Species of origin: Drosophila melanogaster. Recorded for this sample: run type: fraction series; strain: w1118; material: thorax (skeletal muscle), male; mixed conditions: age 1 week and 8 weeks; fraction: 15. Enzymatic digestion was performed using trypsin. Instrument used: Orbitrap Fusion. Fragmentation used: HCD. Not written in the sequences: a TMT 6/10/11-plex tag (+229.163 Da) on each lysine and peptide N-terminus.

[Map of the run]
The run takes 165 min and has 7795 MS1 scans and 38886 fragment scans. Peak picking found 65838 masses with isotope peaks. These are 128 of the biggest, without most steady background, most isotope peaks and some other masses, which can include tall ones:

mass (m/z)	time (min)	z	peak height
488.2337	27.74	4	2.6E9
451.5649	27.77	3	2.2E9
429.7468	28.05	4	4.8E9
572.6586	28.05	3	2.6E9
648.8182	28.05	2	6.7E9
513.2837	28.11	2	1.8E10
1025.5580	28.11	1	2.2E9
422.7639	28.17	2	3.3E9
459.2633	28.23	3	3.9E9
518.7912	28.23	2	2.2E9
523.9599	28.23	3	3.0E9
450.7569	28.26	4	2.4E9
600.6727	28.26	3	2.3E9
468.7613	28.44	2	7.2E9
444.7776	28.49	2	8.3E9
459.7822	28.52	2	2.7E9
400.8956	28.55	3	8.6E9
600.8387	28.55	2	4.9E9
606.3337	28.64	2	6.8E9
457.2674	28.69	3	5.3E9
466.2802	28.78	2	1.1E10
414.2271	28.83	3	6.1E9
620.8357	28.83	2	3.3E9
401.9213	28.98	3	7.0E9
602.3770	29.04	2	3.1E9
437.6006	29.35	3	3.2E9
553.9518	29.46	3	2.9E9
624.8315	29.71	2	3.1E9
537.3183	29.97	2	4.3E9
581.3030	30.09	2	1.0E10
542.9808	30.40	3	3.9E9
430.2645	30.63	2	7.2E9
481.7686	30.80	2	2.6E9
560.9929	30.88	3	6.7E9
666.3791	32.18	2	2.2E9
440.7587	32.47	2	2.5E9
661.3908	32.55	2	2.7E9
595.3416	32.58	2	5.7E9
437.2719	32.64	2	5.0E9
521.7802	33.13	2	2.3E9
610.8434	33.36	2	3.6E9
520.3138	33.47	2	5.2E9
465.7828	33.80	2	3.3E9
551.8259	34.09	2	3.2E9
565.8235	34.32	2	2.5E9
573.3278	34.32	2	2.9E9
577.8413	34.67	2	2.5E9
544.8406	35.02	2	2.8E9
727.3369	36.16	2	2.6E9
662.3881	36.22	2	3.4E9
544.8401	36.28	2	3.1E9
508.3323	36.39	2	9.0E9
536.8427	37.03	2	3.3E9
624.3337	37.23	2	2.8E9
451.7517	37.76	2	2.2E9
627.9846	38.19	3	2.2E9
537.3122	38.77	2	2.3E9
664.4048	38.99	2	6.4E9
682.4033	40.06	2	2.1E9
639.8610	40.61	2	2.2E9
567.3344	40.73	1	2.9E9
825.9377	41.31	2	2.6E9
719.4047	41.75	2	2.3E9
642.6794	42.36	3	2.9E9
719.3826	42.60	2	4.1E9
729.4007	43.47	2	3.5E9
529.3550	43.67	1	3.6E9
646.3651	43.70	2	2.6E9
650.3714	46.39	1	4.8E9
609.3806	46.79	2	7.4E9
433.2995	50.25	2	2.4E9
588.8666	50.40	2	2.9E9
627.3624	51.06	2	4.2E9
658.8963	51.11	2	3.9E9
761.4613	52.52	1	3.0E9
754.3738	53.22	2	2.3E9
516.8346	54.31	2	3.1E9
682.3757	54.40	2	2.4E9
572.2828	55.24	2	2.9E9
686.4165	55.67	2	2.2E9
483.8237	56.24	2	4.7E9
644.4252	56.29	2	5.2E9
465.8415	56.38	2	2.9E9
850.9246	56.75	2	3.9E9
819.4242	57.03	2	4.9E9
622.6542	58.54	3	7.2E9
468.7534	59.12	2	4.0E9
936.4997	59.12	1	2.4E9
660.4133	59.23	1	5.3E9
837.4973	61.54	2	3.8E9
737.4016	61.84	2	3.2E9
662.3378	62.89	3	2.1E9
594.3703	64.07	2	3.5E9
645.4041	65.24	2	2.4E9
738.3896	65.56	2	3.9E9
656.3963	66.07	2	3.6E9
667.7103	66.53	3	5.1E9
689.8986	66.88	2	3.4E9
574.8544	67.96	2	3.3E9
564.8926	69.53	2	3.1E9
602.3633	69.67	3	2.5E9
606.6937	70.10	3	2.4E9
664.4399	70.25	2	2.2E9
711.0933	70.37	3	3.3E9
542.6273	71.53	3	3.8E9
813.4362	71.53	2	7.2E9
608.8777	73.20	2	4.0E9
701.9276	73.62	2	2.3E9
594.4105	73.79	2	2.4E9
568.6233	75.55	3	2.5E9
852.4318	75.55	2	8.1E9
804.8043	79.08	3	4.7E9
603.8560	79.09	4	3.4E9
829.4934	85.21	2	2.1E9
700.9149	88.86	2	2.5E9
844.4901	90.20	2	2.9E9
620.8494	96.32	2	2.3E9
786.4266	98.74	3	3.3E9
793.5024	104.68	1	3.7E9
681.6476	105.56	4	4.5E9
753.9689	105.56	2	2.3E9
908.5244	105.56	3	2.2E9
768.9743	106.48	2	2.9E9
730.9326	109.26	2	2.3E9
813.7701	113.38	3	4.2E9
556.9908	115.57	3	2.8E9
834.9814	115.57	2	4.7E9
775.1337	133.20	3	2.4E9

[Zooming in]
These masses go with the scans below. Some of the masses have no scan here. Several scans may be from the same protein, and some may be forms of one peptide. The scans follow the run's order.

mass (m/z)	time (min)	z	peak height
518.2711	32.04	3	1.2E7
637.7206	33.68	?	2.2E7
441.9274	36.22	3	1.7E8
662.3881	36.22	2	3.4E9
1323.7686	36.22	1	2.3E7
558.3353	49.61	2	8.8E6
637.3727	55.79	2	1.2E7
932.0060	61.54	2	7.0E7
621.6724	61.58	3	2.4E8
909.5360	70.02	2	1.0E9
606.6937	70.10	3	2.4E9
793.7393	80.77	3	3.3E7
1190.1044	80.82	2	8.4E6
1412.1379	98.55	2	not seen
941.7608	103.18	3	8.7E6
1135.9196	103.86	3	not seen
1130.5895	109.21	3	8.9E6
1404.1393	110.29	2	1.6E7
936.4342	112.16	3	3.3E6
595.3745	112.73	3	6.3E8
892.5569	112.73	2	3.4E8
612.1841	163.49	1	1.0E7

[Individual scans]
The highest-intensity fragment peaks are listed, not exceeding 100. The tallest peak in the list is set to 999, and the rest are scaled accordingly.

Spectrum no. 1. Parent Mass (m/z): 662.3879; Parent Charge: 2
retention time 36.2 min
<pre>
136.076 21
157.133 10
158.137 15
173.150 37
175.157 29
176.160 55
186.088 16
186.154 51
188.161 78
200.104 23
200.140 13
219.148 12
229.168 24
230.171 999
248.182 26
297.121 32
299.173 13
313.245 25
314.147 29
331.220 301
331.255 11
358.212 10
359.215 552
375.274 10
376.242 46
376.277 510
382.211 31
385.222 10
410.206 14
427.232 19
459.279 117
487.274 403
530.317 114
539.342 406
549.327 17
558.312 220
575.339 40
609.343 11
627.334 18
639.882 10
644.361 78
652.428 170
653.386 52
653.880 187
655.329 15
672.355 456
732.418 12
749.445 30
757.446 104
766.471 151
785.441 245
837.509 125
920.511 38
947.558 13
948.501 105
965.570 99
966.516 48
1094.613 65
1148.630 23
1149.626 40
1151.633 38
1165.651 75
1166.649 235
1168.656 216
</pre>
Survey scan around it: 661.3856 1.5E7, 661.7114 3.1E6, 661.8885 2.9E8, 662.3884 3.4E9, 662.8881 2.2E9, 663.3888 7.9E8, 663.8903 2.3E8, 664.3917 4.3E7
Annotation: {"376.28": "y1", "539.34": "y2", "652.43": "y3", "766.47": "y4", "837.51": "y5", "965.57": "y6", "359.22": "b1", "487.27": "b2", "558.31": "b3", "672.36": "b4", "785.44": "b5", "948.50": "b6", "749.45": "y4-NH3", "655.33": "b4-NH3", "331.22": "a1", "459.28": "a2", "530.32": "a3", "644.36": "a4", "757.45": "a5", "920.51": "a6", "653.39": "parent-H2O^2", "653.88": "parent-NH3^2", "186.09": "internal AN", "200.10": "internal QA", "299.17": "internal ANL", "314.15": "internal QAN", "427.23": "internal QANL", "136.08": "imm(Y)", "230.17": "cleaved tag"}
Proposed peptide: EQANLYK
Chance of being right: 99%
Could also be: n/a
From: 2-oxoglutarate dehydrogenase, mitochondrial (Ogdh1, A8JNU6)

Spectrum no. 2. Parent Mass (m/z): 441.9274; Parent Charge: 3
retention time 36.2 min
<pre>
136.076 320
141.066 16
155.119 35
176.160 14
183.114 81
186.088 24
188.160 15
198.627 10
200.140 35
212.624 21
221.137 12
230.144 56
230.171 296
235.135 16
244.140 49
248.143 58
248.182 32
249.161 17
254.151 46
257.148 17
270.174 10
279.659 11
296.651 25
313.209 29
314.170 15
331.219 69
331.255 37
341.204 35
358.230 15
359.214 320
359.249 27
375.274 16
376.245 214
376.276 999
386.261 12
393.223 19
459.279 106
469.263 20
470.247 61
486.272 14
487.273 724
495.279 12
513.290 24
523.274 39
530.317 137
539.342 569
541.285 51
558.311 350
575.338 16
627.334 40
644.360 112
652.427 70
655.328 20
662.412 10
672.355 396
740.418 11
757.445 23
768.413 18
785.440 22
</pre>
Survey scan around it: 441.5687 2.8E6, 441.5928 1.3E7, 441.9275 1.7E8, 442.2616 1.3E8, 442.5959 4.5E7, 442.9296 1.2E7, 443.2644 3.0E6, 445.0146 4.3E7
Same neutral mass as scan 1, in a different charge state and at about the same time. Shared peaks include that scan's b1, b2, b3, b4, b5, y1, y2 and y3.
Annotation: {"376.28": "y1", "539.34": "y2", "270.17": "y2^2", "652.43": "y3", "359.21": "b1", "487.27": "b2", "558.31": "b3", "672.36": "b4", "785.44": "b5", "359.25": "y1-NH3", "469.26": "b2-H2O", "470.25": "b2-NH3", "541.29": "b3-NH3", "655.33": "b4-NH3", "768.41": "b5-NH3", "331.22": "a1", "459.28": "a2", "530.32": "a3", "644.36": "a4", "757.45": "a5", "186.09": "internal AN", "136.08": "imm(Y)", "230.17": "cleaved tag"}
Proposed peptide: EQANLYK
Chance of being right: 99%
Could also be: n/a
From: 2-oxoglutarate dehydrogenase, mitochondrial (Ogdh1, A8JNU6)

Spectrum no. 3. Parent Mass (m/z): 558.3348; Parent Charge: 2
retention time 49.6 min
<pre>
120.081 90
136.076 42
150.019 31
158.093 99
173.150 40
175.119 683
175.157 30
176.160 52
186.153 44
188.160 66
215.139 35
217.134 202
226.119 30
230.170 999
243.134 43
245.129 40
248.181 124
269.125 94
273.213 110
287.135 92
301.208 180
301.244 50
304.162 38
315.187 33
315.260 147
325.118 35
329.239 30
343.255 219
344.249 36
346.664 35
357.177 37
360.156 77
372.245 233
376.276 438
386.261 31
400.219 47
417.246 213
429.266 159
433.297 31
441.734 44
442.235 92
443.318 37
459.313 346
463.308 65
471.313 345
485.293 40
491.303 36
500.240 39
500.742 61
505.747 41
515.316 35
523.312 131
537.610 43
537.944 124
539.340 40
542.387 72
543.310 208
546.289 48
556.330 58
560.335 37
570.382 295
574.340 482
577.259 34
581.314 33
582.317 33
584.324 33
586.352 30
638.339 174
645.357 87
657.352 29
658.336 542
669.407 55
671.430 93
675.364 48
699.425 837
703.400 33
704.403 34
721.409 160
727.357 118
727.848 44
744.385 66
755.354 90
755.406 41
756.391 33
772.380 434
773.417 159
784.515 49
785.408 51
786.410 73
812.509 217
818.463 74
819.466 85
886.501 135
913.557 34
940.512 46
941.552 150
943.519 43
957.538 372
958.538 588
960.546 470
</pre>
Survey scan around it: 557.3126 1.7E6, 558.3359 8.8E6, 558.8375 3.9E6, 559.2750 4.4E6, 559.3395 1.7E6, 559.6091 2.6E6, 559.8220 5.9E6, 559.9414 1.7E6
Annotation: {"175.12": "y1", "304.16": "y2", "417.25": "y3", "546.29": "y4", "645.36": "y5", "773.42": "y6", "343.26": "b1", "471.31": "b2", "570.38": "b3", "699.43": "b4", "812.51": "b5", "941.55": "b6", "158.09": "y1-NH3", "287.14": "y2-NH3", "400.22": "y3-NH3", "755.41": "y6-H2O", "756.39": "y6-NH3", "315.26": "a1", "443.32": "a2", "542.39": "a3", "671.43": "a4", "784.52": "a5", "913.56": "a6", "357.18": "internal QVE", "230.17": "cleaved tag"}
Proposed peptide: LQVEIER
Chance of being right: 99%
Could also be: n/a
From: Kinesin heavy chain 73, isoform E (Khc-73, A0A0B4KFR5)

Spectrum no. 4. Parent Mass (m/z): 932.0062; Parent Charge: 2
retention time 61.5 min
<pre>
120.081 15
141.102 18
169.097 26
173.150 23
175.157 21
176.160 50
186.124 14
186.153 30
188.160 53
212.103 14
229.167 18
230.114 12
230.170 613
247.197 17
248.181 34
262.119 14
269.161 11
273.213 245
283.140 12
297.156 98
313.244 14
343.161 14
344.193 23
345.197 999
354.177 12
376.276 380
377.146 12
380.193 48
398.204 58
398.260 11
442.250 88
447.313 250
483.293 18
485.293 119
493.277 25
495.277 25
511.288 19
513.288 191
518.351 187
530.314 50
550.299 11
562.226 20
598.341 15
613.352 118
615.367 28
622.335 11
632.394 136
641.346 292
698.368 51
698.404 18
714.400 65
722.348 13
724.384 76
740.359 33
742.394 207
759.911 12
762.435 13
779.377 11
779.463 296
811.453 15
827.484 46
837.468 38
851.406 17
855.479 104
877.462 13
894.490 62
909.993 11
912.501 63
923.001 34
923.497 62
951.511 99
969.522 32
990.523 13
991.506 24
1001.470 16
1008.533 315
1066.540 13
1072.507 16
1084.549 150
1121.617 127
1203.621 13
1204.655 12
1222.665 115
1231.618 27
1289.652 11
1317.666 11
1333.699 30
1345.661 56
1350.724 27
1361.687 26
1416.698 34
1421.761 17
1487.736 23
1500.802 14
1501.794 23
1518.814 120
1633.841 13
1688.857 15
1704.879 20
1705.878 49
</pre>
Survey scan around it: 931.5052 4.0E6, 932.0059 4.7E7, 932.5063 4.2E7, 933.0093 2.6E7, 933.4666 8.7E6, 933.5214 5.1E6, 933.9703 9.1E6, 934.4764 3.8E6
Annotation: {"376.28": "y1", "447.31": "y2", "518.35": "y3", "632.39": "y4", "779.46": "y5", "894.49": "y6", "951.51": "y7", "1008.53": "y8", "1121.62": "y9", "1222.67": "y10", "1350.72": "y11", "1421.76": "y12", "1518.81": "y13", "759.91": "y13^2", "345.20": "b1", "442.25": "b2", "513.29": "b3", "641.35": "b4", "742.39": "b5", "855.48": "b6", "912.50": "b7", "969.52": "b8", "1084.55": "b9", "1231.62": "b10", "1345.66": "b11", "1416.70": "b12", "1487.74": "b13", "615.37": "y4-NH3", "762.44": "y5-NH3", "877.46": "y6-NH3", "990.52": "y8-H2O", "991.51": "y8-NH3", "1204.66": "y10-H2O", "1333.70": "y11-NH3", "1500.80": "y13-H2O", "1501.79": "y13-NH3", "495.28": "b3-H2O", "724.38": "b5-H2O", "837.47": "b6-H2O", "1066.54": "b9-H2O", "485.29": "a3", "613.35": "a4", "714.40": "a5", "827.48": "a6", "1203.62": "a10", "1317.67": "a11", "923.00": "parent-H2O^2", "923.50": "parent-NH3^2", "141.10": "internal PA-CO", "169.10": "internal PA", "212.10": "internal QT-H2O", "230.11": "internal QT", "262.12": "internal FN", "297.16": "internal PAQ", "343.16": "internal LGGD", "377.15": "internal DFN", "398.20": "internal PAQT", "511.29": "internal PAQTL", "120.08": "imm(F)", "230.17": "cleaved tag"}
Proposed peptide: DPAQTLGGDFNAAK
Chance of being right: 99%
Could also be: n/a
From: 2-oxoglutarate dehydrogenase, mitochondrial (Ogdh1, A8JNU6)

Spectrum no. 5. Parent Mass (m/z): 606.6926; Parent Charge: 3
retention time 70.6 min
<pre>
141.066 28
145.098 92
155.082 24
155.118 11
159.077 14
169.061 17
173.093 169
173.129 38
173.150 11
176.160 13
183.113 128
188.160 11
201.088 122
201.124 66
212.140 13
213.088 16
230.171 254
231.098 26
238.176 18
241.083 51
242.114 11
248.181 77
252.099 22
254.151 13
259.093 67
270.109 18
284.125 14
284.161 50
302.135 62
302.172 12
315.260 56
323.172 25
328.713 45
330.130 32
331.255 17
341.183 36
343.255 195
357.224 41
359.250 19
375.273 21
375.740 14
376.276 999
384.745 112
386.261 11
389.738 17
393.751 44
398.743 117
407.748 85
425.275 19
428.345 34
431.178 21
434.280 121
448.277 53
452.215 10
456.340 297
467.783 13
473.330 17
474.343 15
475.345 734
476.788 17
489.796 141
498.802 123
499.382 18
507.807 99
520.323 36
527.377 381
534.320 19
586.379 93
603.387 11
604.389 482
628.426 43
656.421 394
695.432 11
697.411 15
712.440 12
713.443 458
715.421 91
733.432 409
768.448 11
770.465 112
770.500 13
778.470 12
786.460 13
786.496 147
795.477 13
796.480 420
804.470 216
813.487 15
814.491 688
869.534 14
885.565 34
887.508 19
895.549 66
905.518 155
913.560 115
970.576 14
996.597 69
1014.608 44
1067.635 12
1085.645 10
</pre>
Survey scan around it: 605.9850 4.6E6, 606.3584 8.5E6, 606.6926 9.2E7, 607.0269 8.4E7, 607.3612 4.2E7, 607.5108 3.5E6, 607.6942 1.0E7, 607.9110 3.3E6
Annotation: {"376.28": "y1", "475.35": "y2", "238.18": "y2^2", "604.39": "y3", "733.43": "y4", "804.47": "y5", "905.52": "y6", "343.26": "b1", "456.34": "b2", "527.38": "b3", "656.42": "b4", "713.44": "b5", "814.49": "b6", "913.56": "b7", "1014.61": "b8", "1085.65": "b9", "359.25": "y1-NH3", "586.38": "y3-H2O", "715.42": "y4-H2O", "786.46": "y5-H2O", "887.51": "y6-H2O", "695.43": "b5-H2O", "796.48": "b6-H2O", "895.55": "b7-H2O", "996.60": "b8-H2O", "1067.64": "b9-H2O", "315.26": "a1", "428.35": "a2", "499.38": "a3", "628.43": "a4", "786.50": "a6", "885.57": "a7", "141.07": "internal GT-H2O", "145.10": "internal TA-CO", "155.08": "internal TA-H2O", "159.08": "internal GT", "173.09": "internal TA", "173.13": "internal TV-CO", "183.11": "internal TV-H2O", "201.09": "internal AE", "201.12": "internal TV", "231.10": "internal EE-CO", "241.08": "internal EE-H2O", "259.09": "internal EE", "284.13": "internal TAE-H2O", "284.16": "internal TVT-H2O", "302.14": "internal TAE", "302.17": "internal TVT", "330.13": "internal AEE", "431.18": "internal TAEE", "230.17": "cleaved tag"}
Proposed peptide: LIAEGTVTAEEVK
Chance of being right: 99%
Could also be: n/a
From: 2-oxoglutarate dehydrogenase, mitochondrial (Ogdh1, A8JNU6)

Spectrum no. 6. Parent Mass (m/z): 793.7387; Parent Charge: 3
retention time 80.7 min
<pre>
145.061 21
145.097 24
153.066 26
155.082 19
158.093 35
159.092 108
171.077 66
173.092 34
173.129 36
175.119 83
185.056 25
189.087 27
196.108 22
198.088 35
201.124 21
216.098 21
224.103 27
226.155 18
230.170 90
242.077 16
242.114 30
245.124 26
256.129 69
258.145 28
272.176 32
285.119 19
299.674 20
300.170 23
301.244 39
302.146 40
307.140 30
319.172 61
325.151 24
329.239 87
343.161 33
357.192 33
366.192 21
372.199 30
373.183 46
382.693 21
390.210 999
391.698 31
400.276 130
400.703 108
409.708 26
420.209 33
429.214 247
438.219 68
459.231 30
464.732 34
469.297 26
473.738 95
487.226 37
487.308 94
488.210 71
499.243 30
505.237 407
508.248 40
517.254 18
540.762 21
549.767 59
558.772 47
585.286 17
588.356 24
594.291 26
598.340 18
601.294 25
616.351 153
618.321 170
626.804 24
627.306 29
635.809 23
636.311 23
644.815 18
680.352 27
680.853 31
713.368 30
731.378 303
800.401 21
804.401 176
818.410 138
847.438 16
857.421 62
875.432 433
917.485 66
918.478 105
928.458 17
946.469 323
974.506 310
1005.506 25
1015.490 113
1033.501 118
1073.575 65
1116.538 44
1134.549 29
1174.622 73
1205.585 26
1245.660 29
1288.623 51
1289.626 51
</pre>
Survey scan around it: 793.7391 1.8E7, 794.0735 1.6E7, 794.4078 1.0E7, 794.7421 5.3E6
Annotation: {"175.12": "y1", "319.17": "y3", "390.21": "y4", "505.24": "y5", "618.32": "y6", "804.40": "y7", "917.49": "y8", "974.51": "y9", "1073.58": "y10", "1174.62": "y11", "1245.66": "y12", "329.24": "b1", "400.28": "b2", "487.31": "b3", "616.35": "b4", "731.38": "b5", "818.41": "b6", "875.43": "b7", "946.47": "b8", "1033.50": "b9", "1134.55": "b10", "1205.59": "b11", "158.09": "y1-NH3", "245.12": "y2-NH3", "302.15": "y3-NH3", "372.20": "y4-H2O", "373.18": "y4-NH3", "487.23": "y5-H2O", "488.21": "y5-NH3", "601.29": "y6-NH3", "469.30": "b3-H2O", "598.34": "b4-H2O", "713.37": "b5-H2O", "800.40": "b6-H2O", "857.42": "b7-H2O", "928.46": "b8-H2O", "1015.49": "b9-H2O", "1116.54": "b10-H2O", "1288.62": "b12-H2O", "301.24": "a1", "588.36": "a4", "847.44": "a7", "918.48": "a8", "1005.51": "a9", "145.06": "internal SG", "145.10": "internal TA-CO", "155.08": "internal TA-H2O", "171.08": "internal ST-H2O", "173.09": "internal TA", "173.13": "internal TV-CO", "189.09": "internal ST", "198.09": "internal SGA-H2O", "201.12": "internal TV", "216.10": "internal SGA", "258.15": "internal TVG", "272.18": "internal LW-CO", "300.17": "internal LW", "357.19": "internal GLW", "159.09": "imm(W)", "230.17": "cleaved tag", "1289.63": "b12-H2O isotope"}
Proposed peptide: VASEDSGASTATVGLWIDAGSR
Chance of being right: 99%
Could also be: n/a
From: Mitochondrial-processing peptidase subunit beta (UQCR-C1, Q9VFF0)

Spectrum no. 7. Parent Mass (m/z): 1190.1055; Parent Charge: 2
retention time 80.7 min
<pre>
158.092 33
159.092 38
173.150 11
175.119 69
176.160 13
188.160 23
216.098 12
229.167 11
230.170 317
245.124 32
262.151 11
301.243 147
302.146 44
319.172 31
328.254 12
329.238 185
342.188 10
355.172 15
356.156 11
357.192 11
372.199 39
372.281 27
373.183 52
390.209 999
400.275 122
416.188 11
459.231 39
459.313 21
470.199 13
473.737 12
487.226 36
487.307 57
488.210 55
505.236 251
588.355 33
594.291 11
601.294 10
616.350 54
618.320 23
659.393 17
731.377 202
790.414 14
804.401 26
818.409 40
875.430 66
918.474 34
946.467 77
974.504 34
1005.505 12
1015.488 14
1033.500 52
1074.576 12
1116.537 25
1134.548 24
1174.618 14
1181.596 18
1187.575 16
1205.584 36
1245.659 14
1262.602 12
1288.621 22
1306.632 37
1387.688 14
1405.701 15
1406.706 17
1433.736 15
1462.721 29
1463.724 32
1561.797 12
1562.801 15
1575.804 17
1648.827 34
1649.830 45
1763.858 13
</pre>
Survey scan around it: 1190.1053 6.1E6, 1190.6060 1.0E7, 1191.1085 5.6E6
The same neutral mass as scan 6, in a different charge state and at about the same time. Recurring here: scan 6's y3, y4, y5, y6, y7, y9, y11 and y12.
Annotation: {"175.12": "y1", "262.15": "y2", "319.17": "y3", "390.21": "y4", "505.24": "y5", "618.32": "y6", "804.40": "y7", "974.50": "y9", "1174.62": "y11", "1245.66": "y12", "1433.74": "y14", "1561.80": "y16", "1648.83": "y17", "1763.86": "y18", "329.24": "b1", "400.28": "b2", "487.31": "b3", "616.35": "b4", "731.38": "b5", "818.41": "b6", "875.43": "b7", "946.47": "b8", "1033.50": "b9", "1134.55": "b10", "1205.58": "b11", "1306.63": "b12", "1405.70": "b13", "1462.72": "b14", "1575.80": "b15", "158.09": "y1-NH3", "245.12": "y2-NH3", "302.15": "y3-NH3", "372.20": "y4-H2O", "373.18": "y4-NH3", "487.23": "y5-H2O", "488.21": "y5-NH3", "601.29": "y6-NH3", "1015.49": "b9-H2O", "1116.54": "b10-H2O", "1187.58": "b11-H2O", "1288.62": "b12-H2O", "1387.69": "b13-H2O", "301.24": "a1", "372.28": "a2", "459.31": "a3", "588.36": "a4", "790.41": "a6", "918.47": "a8", "1005.51": "a9", "1181.60": "parent-NH3^2", "216.10": "internal SGA", "357.19": "internal GLW", "159.09": "imm(W)", "230.17": "cleaved tag", "1406.71": "b13 isotope", "1463.72": "b14 isotope", "1562.80": "y16 isotope", "1649.83": "y17 isotope"}
Proposed peptide: VASEDSGASTATVGLWIDAGSR
Chance of being right: 99%
Could also be: n/a
From: Mitochondrial-processing peptidase subunit beta (UQCR-C1, Q9VFF0)

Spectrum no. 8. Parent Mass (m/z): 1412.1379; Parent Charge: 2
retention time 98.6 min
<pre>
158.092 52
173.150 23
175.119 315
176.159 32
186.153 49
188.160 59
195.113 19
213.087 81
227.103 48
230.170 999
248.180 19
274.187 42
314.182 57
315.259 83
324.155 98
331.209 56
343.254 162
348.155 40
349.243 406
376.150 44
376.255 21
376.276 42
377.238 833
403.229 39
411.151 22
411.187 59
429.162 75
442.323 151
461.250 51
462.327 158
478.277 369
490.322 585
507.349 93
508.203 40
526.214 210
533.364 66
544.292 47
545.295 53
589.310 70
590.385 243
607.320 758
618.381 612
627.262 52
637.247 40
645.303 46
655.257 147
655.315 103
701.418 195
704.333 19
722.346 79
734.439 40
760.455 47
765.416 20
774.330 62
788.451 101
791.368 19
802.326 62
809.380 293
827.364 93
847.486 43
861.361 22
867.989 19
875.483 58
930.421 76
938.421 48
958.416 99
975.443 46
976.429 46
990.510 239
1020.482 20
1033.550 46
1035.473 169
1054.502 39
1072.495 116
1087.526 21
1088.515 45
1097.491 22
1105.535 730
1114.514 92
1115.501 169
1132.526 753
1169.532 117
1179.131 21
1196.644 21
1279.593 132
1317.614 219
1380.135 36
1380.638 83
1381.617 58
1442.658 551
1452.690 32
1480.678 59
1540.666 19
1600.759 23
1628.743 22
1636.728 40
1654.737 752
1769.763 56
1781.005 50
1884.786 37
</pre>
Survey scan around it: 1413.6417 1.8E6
Annotation: {"175.12": "y1", "274.19": "y2", "331.21": "y3", "478.28": "y4", "607.32": "y5", "722.35": "y6", "809.38": "y7", "938.42": "y8", "1035.47": "y9", "1132.53": "y10", "1279.59": "y11", "1442.66": "y12", "1654.74": "y14", "1769.76": "y15", "1884.79": "y16", "377.24": "b1", "490.32": "b2", "618.38": "b3", "765.42": "b4", "1054.50": "b7", "1169.53": "b8", "1381.62": "b10", "158.09": "y1-NH3", "314.18": "y3-NH3", "461.25": "y4-NH3", "589.31": "y5-H2O", "704.33": "y6-H2O", "791.37": "y7-H2O", "1114.51": "y10-H2O", "1115.50": "y10-NH3", "1540.67": "y13-NH3", "1636.73": "y14-H2O", "701.42": "b4-CH4SO", "788.45": "b5-CH4SO", "875.48": "b6-CH4SO", "990.51": "b7-CH4SO", "1105.54": "b8-CH4SO", "1317.61": "b10-CH4SO", "1480.68": "b11-CH4SO", "349.24": "a1", "462.33": "a2", "590.39": "a3", "1380.14": "parent-CH4SO^2", "195.11": "internal PP", "213.09": "internal DP", "227.10": "internal PE", "324.16": "internal PPE", "376.15": "internal PDY", "411.19": "internal PPES", "429.16": "internal PESD", "526.21": "internal PPESD", "655.26": "internal PPESDE", "230.17": "cleaved tag", "1380.64": "parent-CH4SO^2 isotope"}
Proposed peptide: FLQM[Oxidation]SSDDPDYFPPESDEFGVR
Chance of being right: 99%
Could also be: n/a
From: 2-oxoglutarate dehydrogenase, mitochondrial (Ogdh1, A8JNU6)

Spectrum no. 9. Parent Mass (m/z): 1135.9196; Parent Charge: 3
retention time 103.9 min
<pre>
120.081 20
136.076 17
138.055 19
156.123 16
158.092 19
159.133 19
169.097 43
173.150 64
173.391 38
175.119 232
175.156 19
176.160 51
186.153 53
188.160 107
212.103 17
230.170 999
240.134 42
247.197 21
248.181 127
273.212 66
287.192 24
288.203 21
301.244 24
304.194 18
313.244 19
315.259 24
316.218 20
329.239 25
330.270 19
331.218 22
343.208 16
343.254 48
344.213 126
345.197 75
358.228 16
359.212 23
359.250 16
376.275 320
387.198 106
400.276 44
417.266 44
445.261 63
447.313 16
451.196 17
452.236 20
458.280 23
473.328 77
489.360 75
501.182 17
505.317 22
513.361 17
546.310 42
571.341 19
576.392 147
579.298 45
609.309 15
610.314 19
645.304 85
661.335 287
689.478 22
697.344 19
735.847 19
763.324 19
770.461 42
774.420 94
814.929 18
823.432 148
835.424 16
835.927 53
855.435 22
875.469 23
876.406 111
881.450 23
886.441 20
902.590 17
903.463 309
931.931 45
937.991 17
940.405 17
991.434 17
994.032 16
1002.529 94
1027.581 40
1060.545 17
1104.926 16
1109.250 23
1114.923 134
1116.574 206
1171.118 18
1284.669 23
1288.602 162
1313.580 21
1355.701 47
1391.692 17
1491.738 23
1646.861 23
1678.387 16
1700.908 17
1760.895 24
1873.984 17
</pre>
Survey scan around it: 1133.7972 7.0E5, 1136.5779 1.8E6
Annotation: {"175.12": "y1", "451.20": "y3", "940.41": "y8", "855.44": "y13^2", "344.21": "b1", "445.26": "b2", "546.31": "b3", "661.34": "b4", "774.42": "b5", "903.46": "b6", "1002.53": "b7", "1116.57": "b8", "1284.67": "b10", "1355.70": "b11", "1027.58": "b15^2", "158.09": "y1-NH3", "387.20": "y3-CH4SO", "763.32": "y7-CH4SO", "876.41": "y8-CH4SO", "991.43": "y9-CH4SO", "1288.60": "y12-CH4SO", "823.43": "y13-CH4SO^2", "1760.90": "y14-CH4SO", "886.44": "b6-NH3", "316.22": "a1", "417.27": "a2", "875.47": "a6", "240.13": "internal PAA", "230.17": "cleaved tag"}
Proposed peptide: NTTDLEVNPAALIDKPSLDISSSDM[Oxidation]ER
Chance of being right: 99%
Could also be: n/a
From: Uncharacterized protein, isoform E (Dmel\CG1674, Q9V4C1)

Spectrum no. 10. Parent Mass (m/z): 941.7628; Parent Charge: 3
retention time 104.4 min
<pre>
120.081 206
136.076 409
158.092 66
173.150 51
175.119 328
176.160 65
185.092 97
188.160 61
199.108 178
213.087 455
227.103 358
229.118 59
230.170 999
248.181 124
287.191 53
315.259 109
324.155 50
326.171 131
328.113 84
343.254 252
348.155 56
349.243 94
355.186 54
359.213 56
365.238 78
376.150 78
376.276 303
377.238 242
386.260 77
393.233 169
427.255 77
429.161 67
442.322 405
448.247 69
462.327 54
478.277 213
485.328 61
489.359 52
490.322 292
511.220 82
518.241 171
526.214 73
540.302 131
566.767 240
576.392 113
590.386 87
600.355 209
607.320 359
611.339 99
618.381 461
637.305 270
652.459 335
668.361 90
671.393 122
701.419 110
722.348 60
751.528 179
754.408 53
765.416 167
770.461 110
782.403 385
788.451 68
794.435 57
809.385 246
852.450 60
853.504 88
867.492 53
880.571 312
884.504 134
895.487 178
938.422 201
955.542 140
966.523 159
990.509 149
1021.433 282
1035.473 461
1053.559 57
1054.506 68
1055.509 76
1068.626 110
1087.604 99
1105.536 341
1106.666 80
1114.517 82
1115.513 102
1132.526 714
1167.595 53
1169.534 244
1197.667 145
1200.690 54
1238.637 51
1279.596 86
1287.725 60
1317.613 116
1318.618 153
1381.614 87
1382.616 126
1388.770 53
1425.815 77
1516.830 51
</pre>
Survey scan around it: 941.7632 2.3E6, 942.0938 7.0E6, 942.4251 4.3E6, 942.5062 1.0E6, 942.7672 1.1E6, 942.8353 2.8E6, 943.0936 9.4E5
The same neutral mass as scan 8, in a different charge state, but 6 min later. Recurring here: that scan's y4, y5, y6, y7, y8, y9, y10 and y11.
Annotation: {"175.12": "y1", "478.28": "y4", "607.32": "y5", "722.35": "y6", "809.39": "y7", "938.42": "y8", "1035.47": "y9", "518.24": "y9^2", "1132.53": "y10", "566.77": "y10^2", "1279.60": "y11", "377.24": "b1", "490.32": "b2", "618.38": "b3", "765.42": "b4", "852.45": "b5", "1054.51": "b7", "1169.53": "b8", "1381.61": "b10", "158.09": "y1-NH3", "1114.52": "y10-H2O", "701.42": "b4-CH4SO", "788.45": "b5-CH4SO", "990.51": "b7-CH4SO", "1105.54": "b8-CH4SO", "1317.61": "b10-CH4SO", "349.24": "a1", "462.33": "a2", "590.39": "a3", "324.16": "internal PPE", "328.11": "internal DDP", "376.15": "internal PDY", "429.16": "internal PESD", "526.21": "internal PPESD", "120.08": "imm(F)", "136.08": "imm(Y)", "230.17": "cleaved tag", "1055.51": "b7 isotope", "1115.51": "y10-H2O isotope", "1318.62": "b10-CH4SO isotope", "1382.62": "b10 isotope"}
Proposed peptide: FLQM[Oxidation]SSDDPDYFPPESDEFGVR
Chance of being right: 99%
Could also be: n/a
From: 2-oxoglutarate dehydrogenase, mitochondrial (Ogdh1, A8JNU6)

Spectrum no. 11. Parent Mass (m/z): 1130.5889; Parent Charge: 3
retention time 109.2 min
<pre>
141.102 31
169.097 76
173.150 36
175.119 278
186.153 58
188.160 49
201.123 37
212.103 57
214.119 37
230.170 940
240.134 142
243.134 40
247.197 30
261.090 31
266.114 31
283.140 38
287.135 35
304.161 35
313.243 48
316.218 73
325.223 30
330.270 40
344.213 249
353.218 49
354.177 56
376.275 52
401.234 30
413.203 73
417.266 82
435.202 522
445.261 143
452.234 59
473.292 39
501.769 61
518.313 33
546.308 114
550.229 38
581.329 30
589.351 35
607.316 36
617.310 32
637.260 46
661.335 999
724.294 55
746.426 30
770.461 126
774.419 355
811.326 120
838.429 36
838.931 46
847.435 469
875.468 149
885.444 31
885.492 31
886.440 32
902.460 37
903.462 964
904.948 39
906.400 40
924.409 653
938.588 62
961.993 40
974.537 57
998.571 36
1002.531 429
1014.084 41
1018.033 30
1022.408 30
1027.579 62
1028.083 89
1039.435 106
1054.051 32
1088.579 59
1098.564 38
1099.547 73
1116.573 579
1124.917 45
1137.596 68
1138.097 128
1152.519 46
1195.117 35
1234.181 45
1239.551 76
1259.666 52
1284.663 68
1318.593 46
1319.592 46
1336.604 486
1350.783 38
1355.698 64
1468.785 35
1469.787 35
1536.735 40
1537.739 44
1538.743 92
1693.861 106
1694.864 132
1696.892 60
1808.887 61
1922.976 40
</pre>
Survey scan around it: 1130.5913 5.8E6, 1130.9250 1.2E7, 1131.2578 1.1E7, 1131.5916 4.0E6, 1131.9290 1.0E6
Relative to scan 9, the neutral mass is about 15.99 Da lighter. Shared peaks include that scan's b5, b6, b7, b8, b10, b11, b15^2 and y1. Moved by the same mass, divided by the ion's charge: scan 9's y3 to 435.20, y8 to 924.41, y13^2 to 847.44.
Annotation: {"175.12": "y1", "304.16": "y2", "435.20": "y3", "550.23": "y4", "637.26": "y5", "724.29": "y6", "811.33": "y7", "924.41": "y8", "1039.44": "y9", "1152.52": "y10", "1239.55": "y11", "1336.60": "y12", "1693.86": "y13", "847.44": "y13^2", "1808.89": "y14", "904.95": "y14^2", "1018.03": "y16^2", "1137.60": "y19^2", "344.21": "b1", "445.26": "b2", "546.31": "b3", "661.34": "b4", "774.42": "b5", "903.46": "b6", "1002.53": "b7", "1116.57": "b8", "1284.66": "b10", "1355.70": "b11", "1468.79": "b12", "1696.89": "b14", "1027.58": "b15^2", "287.14": "y2-NH3", "906.40": "y8-H2O", "1022.41": "y9-NH3", "1318.59": "y12-H2O", "838.43": "y13-H2O^2", "885.44": "b6-H2O", "886.44": "b6-NH3", "1098.56": "b8-H2O", "1099.55": "b8-NH3", "316.22": "a1", "417.27": "a2", "518.31": "a3", "746.43": "a5", "875.47": "a6", "974.54": "a7", "1088.58": "a8", "1124.92": "parent-NH3^3", "141.10": "internal PA-CO", "169.10": "internal PA", "201.12": "internal SL", "212.10": "internal NP", "214.12": "internal VN", "240.13": "internal PAA", "243.13": "internal LE", "261.09": "internal ME", "283.14": "internal NPA", "353.22": "internal PAAL", "354.18": "internal NPAA", "413.20": "internal PSLD", "473.29": "internal DK", "581.33": "internal PAALID", "230.17": "cleaved tag", "838.93": "y13-H2O^2 isotope", "1028.08": "b15^2 isotope", "1138.10": "y19^2 isotope", "1319.59": "y12-H2O isotope", "1469.79": "b12 isotope", "1694.86": "y13 isotope"}
Proposed peptide: NTTDLEVNPAALIDKPSLDISSSDMER
Chance of being right: 99%
Could also be: n/a
From: Uncharacterized protein, isoform E (Dmel\CG1674, Q9V4C1)

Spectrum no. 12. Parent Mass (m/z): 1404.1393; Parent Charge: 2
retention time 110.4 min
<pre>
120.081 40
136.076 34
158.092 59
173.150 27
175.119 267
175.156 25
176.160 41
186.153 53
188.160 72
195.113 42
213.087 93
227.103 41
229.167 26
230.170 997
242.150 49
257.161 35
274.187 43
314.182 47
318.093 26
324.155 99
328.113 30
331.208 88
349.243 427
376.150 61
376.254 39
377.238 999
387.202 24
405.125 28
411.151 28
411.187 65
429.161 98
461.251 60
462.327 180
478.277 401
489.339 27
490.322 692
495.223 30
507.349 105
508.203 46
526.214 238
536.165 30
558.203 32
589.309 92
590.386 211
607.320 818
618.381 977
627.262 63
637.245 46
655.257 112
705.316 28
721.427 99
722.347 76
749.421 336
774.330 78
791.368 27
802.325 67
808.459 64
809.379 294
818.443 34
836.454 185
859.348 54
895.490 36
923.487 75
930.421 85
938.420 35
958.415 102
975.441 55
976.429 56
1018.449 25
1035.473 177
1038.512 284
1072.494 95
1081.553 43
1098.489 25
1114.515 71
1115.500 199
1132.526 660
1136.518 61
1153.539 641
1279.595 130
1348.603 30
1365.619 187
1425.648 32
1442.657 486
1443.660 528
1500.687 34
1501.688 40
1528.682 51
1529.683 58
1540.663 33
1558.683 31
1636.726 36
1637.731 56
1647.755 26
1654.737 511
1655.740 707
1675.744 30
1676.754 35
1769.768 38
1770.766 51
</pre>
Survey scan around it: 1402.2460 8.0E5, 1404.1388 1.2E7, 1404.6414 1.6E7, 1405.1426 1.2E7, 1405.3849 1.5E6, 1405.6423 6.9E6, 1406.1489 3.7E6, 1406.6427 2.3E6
Relative to scan 8, the neutral mass is about 16.00 Da lighter. Recurring here: that scan's y7, y8, y9, y10, y11, y12, y14 and y15. Shifted by that mass: scan 8's b4 to 749.42, b7 to 1038.51, b8 to 1153.54, b10 to 1365.62.
Annotation: {"175.12": "y1", "274.19": "y2", "331.21": "y3", "478.28": "y4", "607.32": "y5", "722.35": "y6", "809.38": "y7", "938.42": "y8", "1035.47": "y9", "1132.53": "y10", "1279.60": "y11", "1442.66": "y12", "1654.74": "y14", "1769.77": "y15", "377.24": "b1", "490.32": "b2", "618.38": "b3", "749.42": "b4", "836.45": "b5", "923.49": "b6", "1038.51": "b7", "1153.54": "b8", "1365.62": "b10", "1528.68": "b11", "1675.74": "b12", "158.09": "y1-NH3", "257.16": "y2-NH3", "314.18": "y3-NH3", "461.25": "y4-NH3", "589.31": "y5-H2O", "705.32": "y6-NH3", "791.37": "y7-H2O", "1018.45": "y9-NH3", "1114.52": "y10-H2O", "1115.50": "y10-NH3", "1540.66": "y13-NH3", "1636.73": "y14-H2O", "818.44": "b5-H2O", "1136.52": "b8-NH3", "1348.60": "b10-NH3", "349.24": "a1", "462.33": "a2", "590.39": "a3", "721.43": "a4", "808.46": "a5", "895.49": "a6", "1500.69": "a11", "1647.76": "a12", "195.11": "internal PP", "213.09": "internal DP", "227.10": "internal PE", "242.15": "internal LQ", "318.09": "internal SDD", "324.16": "internal PPE", "328.11": "internal DDP", "376.15": "internal PDY", "405.13": "internal SSDD", "411.19": "internal PPES", "429.16": "internal PESD", "526.21": "internal PPESD", "558.20": "internal PESDE", "655.26": "internal PPESDE", "120.08": "imm(F)", "136.08": "imm(Y)", "230.17": "cleaved tag", "1443.66": "y12 isotope", "1501.69": "a11 isotope", "1529.68": "b11 isotope", "1637.73": "y14-H2O isotope", "1655.74": "y14 isotope", "1676.75": "b12 isotope", "1770.77": "y15 isotope"}
Proposed peptide: FLQMSSDDPDYFPPESDEFGVR
Chance of being right: 99%
Could also be: n/a
From: 2-oxoglutarate dehydrogenase, mitochondrial (Ogdh1, A8JNU6)

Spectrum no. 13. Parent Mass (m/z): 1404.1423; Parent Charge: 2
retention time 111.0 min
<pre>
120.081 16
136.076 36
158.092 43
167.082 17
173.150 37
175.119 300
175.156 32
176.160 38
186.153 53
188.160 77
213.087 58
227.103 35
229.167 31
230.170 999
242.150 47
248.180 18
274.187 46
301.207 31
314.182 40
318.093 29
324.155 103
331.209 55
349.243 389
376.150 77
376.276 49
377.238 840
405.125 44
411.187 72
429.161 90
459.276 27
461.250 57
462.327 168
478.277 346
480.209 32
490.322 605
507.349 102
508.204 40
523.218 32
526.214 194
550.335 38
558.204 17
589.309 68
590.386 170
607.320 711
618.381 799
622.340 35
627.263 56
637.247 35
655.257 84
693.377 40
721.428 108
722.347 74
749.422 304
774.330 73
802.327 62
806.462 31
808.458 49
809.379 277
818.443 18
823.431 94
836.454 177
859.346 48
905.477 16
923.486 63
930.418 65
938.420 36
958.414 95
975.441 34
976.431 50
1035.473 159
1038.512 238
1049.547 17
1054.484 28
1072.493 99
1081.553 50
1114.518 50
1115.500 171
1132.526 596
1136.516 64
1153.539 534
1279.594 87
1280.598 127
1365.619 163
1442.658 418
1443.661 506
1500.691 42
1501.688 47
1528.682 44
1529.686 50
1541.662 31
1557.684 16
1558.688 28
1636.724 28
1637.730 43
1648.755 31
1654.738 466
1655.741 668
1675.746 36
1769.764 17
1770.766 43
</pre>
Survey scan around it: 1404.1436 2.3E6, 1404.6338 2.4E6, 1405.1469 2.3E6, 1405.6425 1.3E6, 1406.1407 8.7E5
The same precursor as scan 12. Shared peaks include scan 12's y7, y8, y9, y10, y11, y12, y14 and y15.
Annotation: {"175.12": "y1", "274.19": "y2", "331.21": "y3", "478.28": "y4", "607.32": "y5", "722.35": "y6", "809.38": "y7", "938.42": "y8", "1035.47": "y9", "1132.53": "y10", "1279.59": "y11", "1442.66": "y12", "1557.68": "y13", "1654.74": "y14", "1769.76": "y15", "377.24": "b1", "490.32": "b2", "618.38": "b3", "749.42": "b4", "836.45": "b5", "923.49": "b6", "1038.51": "b7", "1153.54": "b8", "1365.62": "b10", "1528.68": "b11", "1675.75": "b12", "158.09": "y1-NH3", "314.18": "y3-NH3", "461.25": "y4-NH3", "589.31": "y5-H2O", "1114.52": "y10-H2O", "1115.50": "y10-NH3", "1636.72": "y14-H2O", "818.44": "b5-H2O", "905.48": "b6-H2O", "1136.52": "b8-NH3", "349.24": "a1", "462.33": "a2", "590.39": "a3", "721.43": "a4", "808.46": "a5", "1500.69": "a11", "213.09": "internal DP", "227.10": "internal PE", "242.15": "internal LQ", "318.09": "internal SDD", "324.16": "internal PPE", "376.15": "internal PDY", "405.13": "internal SSDD", "411.19": "internal PPES", "429.16": "internal PESD", "523.22": "internal PDYF", "526.21": "internal PPESD", "558.20": "internal PESDE", "655.26": "internal PPESDE", "120.08": "imm(F)", "136.08": "imm(Y)", "230.17": "cleaved tag", "1280.60": "y11 isotope", "1443.66": "y12 isotope", "1501.69": "a11 isotope", "1529.69": "b11 isotope", "1558.69": "y13 isotope", "1637.73": "y14-H2O isotope", "1655.74": "y14 isotope"}
Proposed peptide: FLQMSSDDPDYFPPESDEFGVR
Chance of being right: 99%
Could also be: n/a
From: 2-oxoglutarate dehydrogenase, mitochondrial (Ogdh1, A8JNU6)

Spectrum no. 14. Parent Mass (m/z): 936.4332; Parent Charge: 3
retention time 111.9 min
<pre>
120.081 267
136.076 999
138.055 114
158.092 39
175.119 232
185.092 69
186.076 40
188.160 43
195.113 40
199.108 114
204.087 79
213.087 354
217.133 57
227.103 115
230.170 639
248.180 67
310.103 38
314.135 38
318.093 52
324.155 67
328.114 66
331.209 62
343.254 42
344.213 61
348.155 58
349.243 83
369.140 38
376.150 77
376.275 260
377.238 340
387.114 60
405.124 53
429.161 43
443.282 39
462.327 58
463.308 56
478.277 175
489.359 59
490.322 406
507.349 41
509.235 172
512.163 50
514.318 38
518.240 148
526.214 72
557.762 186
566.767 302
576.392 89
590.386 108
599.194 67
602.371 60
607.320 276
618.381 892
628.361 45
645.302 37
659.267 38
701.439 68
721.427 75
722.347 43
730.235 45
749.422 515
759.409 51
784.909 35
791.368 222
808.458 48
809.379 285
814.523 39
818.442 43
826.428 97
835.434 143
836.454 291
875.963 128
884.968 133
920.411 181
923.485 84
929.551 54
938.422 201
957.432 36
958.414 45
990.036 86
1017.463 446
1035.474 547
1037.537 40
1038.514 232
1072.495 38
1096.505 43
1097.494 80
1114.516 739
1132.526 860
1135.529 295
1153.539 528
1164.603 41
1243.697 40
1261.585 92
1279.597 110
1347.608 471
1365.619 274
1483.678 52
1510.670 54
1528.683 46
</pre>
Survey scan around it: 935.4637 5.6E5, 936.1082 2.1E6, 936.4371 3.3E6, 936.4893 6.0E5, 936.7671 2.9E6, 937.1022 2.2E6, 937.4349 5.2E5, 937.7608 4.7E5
The same neutral mass as scan 13, in a different charge state. Recurring here: that scan's y4, y5, y6, y7, y8, y9, y10 and y11.
Annotation: {"175.12": "y1", "331.21": "y3", "478.28": "y4", "607.32": "y5", "722.35": "y6", "809.38": "y7", "938.42": "y8", "1035.47": "y9", "518.24": "y9^2", "1132.53": "y10", "566.77": "y10^2", "1279.60": "y11", "377.24": "b1", "490.32": "b2", "618.38": "b3", "749.42": "b4", "836.45": "b5", "923.49": "b6", "1038.51": "b7", "1153.54": "b8", "1365.62": "b10", "1528.68": "b11", "158.09": "y1-NH3", "791.37": "y7-H2O", "920.41": "y8-H2O", "1017.46": "y9-H2O", "509.24": "y9-H2O^2", "1114.52": "y10-H2O", "557.76": "y10-H2O^2", "1261.59": "y11-H2O", "818.44": "b5-H2O", "1135.53": "b8-H2O", "1347.61": "b10-H2O", "1510.67": "b11-H2O", "349.24": "a1", "462.33": "a2", "590.39": "a3", "721.43": "a4", "808.46": "a5", "185.09": "internal DP-CO", "195.11": "internal PP", "199.11": "internal PE-CO", "213.09": "internal DP", "227.10": "internal PE", "314.14": "internal PES", "318.09": "internal SDD", "324.16": "internal PPE", "328.11": "internal DDP", "376.15": "internal PDY", "405.12": "internal SSDD", "429.16": "internal PESD", "526.21": "internal PPESD", "120.08": "imm(F)", "136.08": "imm(Y)", "230.17": "cleaved tag"}
Proposed peptide: FLQMSSDDPDYFPPESDEFGVR
Chance of being right: 99%
Could also be: n/a
From: 2-oxoglutarate dehydrogenase, mitochondrial (Ogdh1, A8JNU6)

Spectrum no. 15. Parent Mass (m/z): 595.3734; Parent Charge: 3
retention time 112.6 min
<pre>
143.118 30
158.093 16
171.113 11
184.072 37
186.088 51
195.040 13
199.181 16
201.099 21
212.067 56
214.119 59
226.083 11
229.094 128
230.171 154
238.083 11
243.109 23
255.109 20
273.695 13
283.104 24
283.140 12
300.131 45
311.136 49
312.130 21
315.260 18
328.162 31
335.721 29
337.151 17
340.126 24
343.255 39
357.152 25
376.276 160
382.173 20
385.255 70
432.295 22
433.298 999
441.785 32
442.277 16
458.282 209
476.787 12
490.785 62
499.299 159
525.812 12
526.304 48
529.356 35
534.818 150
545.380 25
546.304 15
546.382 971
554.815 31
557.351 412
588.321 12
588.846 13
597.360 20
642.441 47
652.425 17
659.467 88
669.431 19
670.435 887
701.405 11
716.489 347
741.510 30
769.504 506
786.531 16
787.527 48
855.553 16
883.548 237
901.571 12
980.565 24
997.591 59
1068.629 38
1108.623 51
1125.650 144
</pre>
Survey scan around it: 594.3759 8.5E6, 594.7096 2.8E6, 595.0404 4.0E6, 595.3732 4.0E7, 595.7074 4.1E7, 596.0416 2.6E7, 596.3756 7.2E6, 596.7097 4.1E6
Annotation: {"376.28": "y1", "433.30": "y2", "546.38": "y3", "273.70": "y3^2", "659.47": "y4", "716.49": "y5", "787.53": "y6", "901.57": "y7", "343.26": "b1", "458.28": "b2", "557.35": "b3", "670.44": "b4", "769.50": "b5", "883.55": "b6", "997.59": "b7", "1068.63": "b8", "1125.65": "b9", "642.44": "y4-NH3", "652.43": "b4-H2O", "980.57": "b7-NH3", "1108.62": "b9-NH3", "315.26": "a1", "529.36": "a3", "741.51": "a5", "855.55": "a6", "143.12": "internal GI-CO", "158.09": "internal NA-CO", "171.11": "internal GI", "186.09": "internal NA", "201.10": "internal NN-CO", "214.12": "internal VN", "229.09": "internal NN", "243.11": "internal NAG", "300.13": "internal NNA", "328.16": "internal VNN", "357.15": "internal NNAG", "230.17": "cleaved tag"}
Proposed peptide: IDVLVNNAGILGK
Chance of being right: 99%
Could also be: n/a
From: RH05486p (CG3699, Q5BII6)

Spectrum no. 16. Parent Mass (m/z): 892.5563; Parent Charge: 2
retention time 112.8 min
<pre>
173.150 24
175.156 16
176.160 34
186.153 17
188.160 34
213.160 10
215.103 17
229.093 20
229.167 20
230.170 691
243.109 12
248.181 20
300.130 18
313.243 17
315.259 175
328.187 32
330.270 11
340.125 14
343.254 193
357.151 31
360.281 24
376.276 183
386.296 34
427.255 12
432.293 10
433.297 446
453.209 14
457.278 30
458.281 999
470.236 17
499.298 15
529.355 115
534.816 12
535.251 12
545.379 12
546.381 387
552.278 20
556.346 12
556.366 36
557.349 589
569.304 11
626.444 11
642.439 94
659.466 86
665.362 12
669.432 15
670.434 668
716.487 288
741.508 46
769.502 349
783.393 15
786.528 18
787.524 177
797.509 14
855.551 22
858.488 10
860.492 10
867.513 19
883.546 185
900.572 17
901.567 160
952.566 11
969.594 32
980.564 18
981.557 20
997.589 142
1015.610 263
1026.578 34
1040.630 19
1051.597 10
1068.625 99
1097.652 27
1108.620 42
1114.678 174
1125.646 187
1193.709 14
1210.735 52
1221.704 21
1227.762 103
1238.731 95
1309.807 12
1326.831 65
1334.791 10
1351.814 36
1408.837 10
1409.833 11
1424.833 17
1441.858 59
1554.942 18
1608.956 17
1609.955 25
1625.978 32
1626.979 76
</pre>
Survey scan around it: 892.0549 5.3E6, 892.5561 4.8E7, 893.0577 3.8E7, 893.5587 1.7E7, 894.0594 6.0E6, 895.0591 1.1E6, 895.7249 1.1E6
Same neutral mass as scan 15, in a different charge state and at about the same time. The peaks in common include scan 15's b9, y1, y2, y3, y4, y5, y6 and y7.
Annotation: {"376.28": "y1", "433.30": "y2", "546.38": "y3", "659.47": "y4", "716.49": "y5", "787.52": "y6", "901.57": "y7", "1015.61": "y8", "1114.68": "y9", "1227.76": "y10", "1326.83": "y11", "1441.86": "y12", "343.25": "b1", "458.28": "b2", "557.35": "b3", "670.43": "b4", "769.50": "b5", "883.55": "b6", "997.59": "b7", "1068.63": "b8", "1125.65": "b9", "1238.73": "b10", "1351.81": "b11", "1408.84": "b12", "642.44": "y4-NH3", "1097.65": "y9-NH3", "1210.74": "y10-NH3", "1309.81": "y11-NH3", "1424.83": "y12-NH3", "980.56": "b7-NH3", "1051.60": "b8-NH3", "1108.62": "b9-NH3", "1221.70": "b10-NH3", "1334.79": "b11-NH3", "315.26": "a1", "529.36": "a3", "741.51": "a5", "855.55": "a6", "969.59": "a7", "1040.63": "a8", "213.16": "internal VL", "215.10": "internal DV", "229.09": "internal NN", "243.11": "internal NAG", "300.13": "internal NNA", "328.19": "internal DVL", "357.15": "internal NNAG", "427.26": "internal DVLV", "230.17": "cleaved tag", "1409.83": "b12 isotope"}
Proposed peptide: IDVLVNNAGILGK
Chance of being right: 99%
Could also be: n/a
From: RH05486p (CG3699, Q5BII6)

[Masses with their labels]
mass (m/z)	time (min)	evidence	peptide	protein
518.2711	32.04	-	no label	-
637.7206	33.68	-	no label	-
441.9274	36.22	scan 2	EQANLYK	Ogdh1
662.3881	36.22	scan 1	EQANLYK	Ogdh1
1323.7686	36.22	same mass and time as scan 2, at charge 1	EQANLYK	Ogdh1
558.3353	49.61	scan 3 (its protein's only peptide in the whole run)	LQVEIER	Khc-73 (rests on one peptide)
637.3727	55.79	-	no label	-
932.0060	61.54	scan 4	DPAQTLGGDFNAAK	Ogdh1
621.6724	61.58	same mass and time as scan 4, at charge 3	DPAQTLGGDFNAAK	Ogdh1
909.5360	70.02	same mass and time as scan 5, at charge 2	LIAEGTVTAEEVK	Ogdh1
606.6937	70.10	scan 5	LIAEGTVTAEEVK	Ogdh1
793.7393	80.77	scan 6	VASEDSGASTATVGLWIDAGSR	UQCR-C1
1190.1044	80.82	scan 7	VASEDSGASTATVGLWIDAGSR	UQCR-C1
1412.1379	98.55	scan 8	FLQM[Oxidation]SSDDPDYFPPESDEFGVR	Ogdh1
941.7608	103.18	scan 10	FLQM[Oxidation]SSDDPDYFPPESDEFGVR	Ogdh1
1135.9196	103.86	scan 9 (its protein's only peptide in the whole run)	NTTDLEVNPAALIDKPSLDISSSDM[Oxidation]ER	Uncharacterized protein, isoform E (Q9V4C1) (rests on one peptide)
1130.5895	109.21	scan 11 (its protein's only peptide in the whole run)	NTTDLEVNPAALIDKPSLDISSSDMER	Uncharacterized protein, isoform E (Q9V4C1) (rests on one peptide)
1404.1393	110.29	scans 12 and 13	FLQMSSDDPDYFPPESDEFGVR	Ogdh1
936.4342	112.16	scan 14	FLQMSSDDPDYFPPESDEFGVR	Ogdh1
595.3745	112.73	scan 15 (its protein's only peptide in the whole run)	IDVLVNNAGILGK	RH05486p (Q5BII6) (rests on one peptide)
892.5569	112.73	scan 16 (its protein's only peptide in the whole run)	IDVLVNNAGILGK	RH05486p (Q5BII6) (rests on one peptide)
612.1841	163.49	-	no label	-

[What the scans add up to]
- Scans 1, 2, 4, 5, 8, 10, 12, 13 and 14: 4 peptides of 2-oxoglutarate dehydrogenase, mitochondrial (Ogdh1, A8JNU6). These scans cover residues 538-550, 791-812, 935-941 and 1027-1040 of its 1105 residues.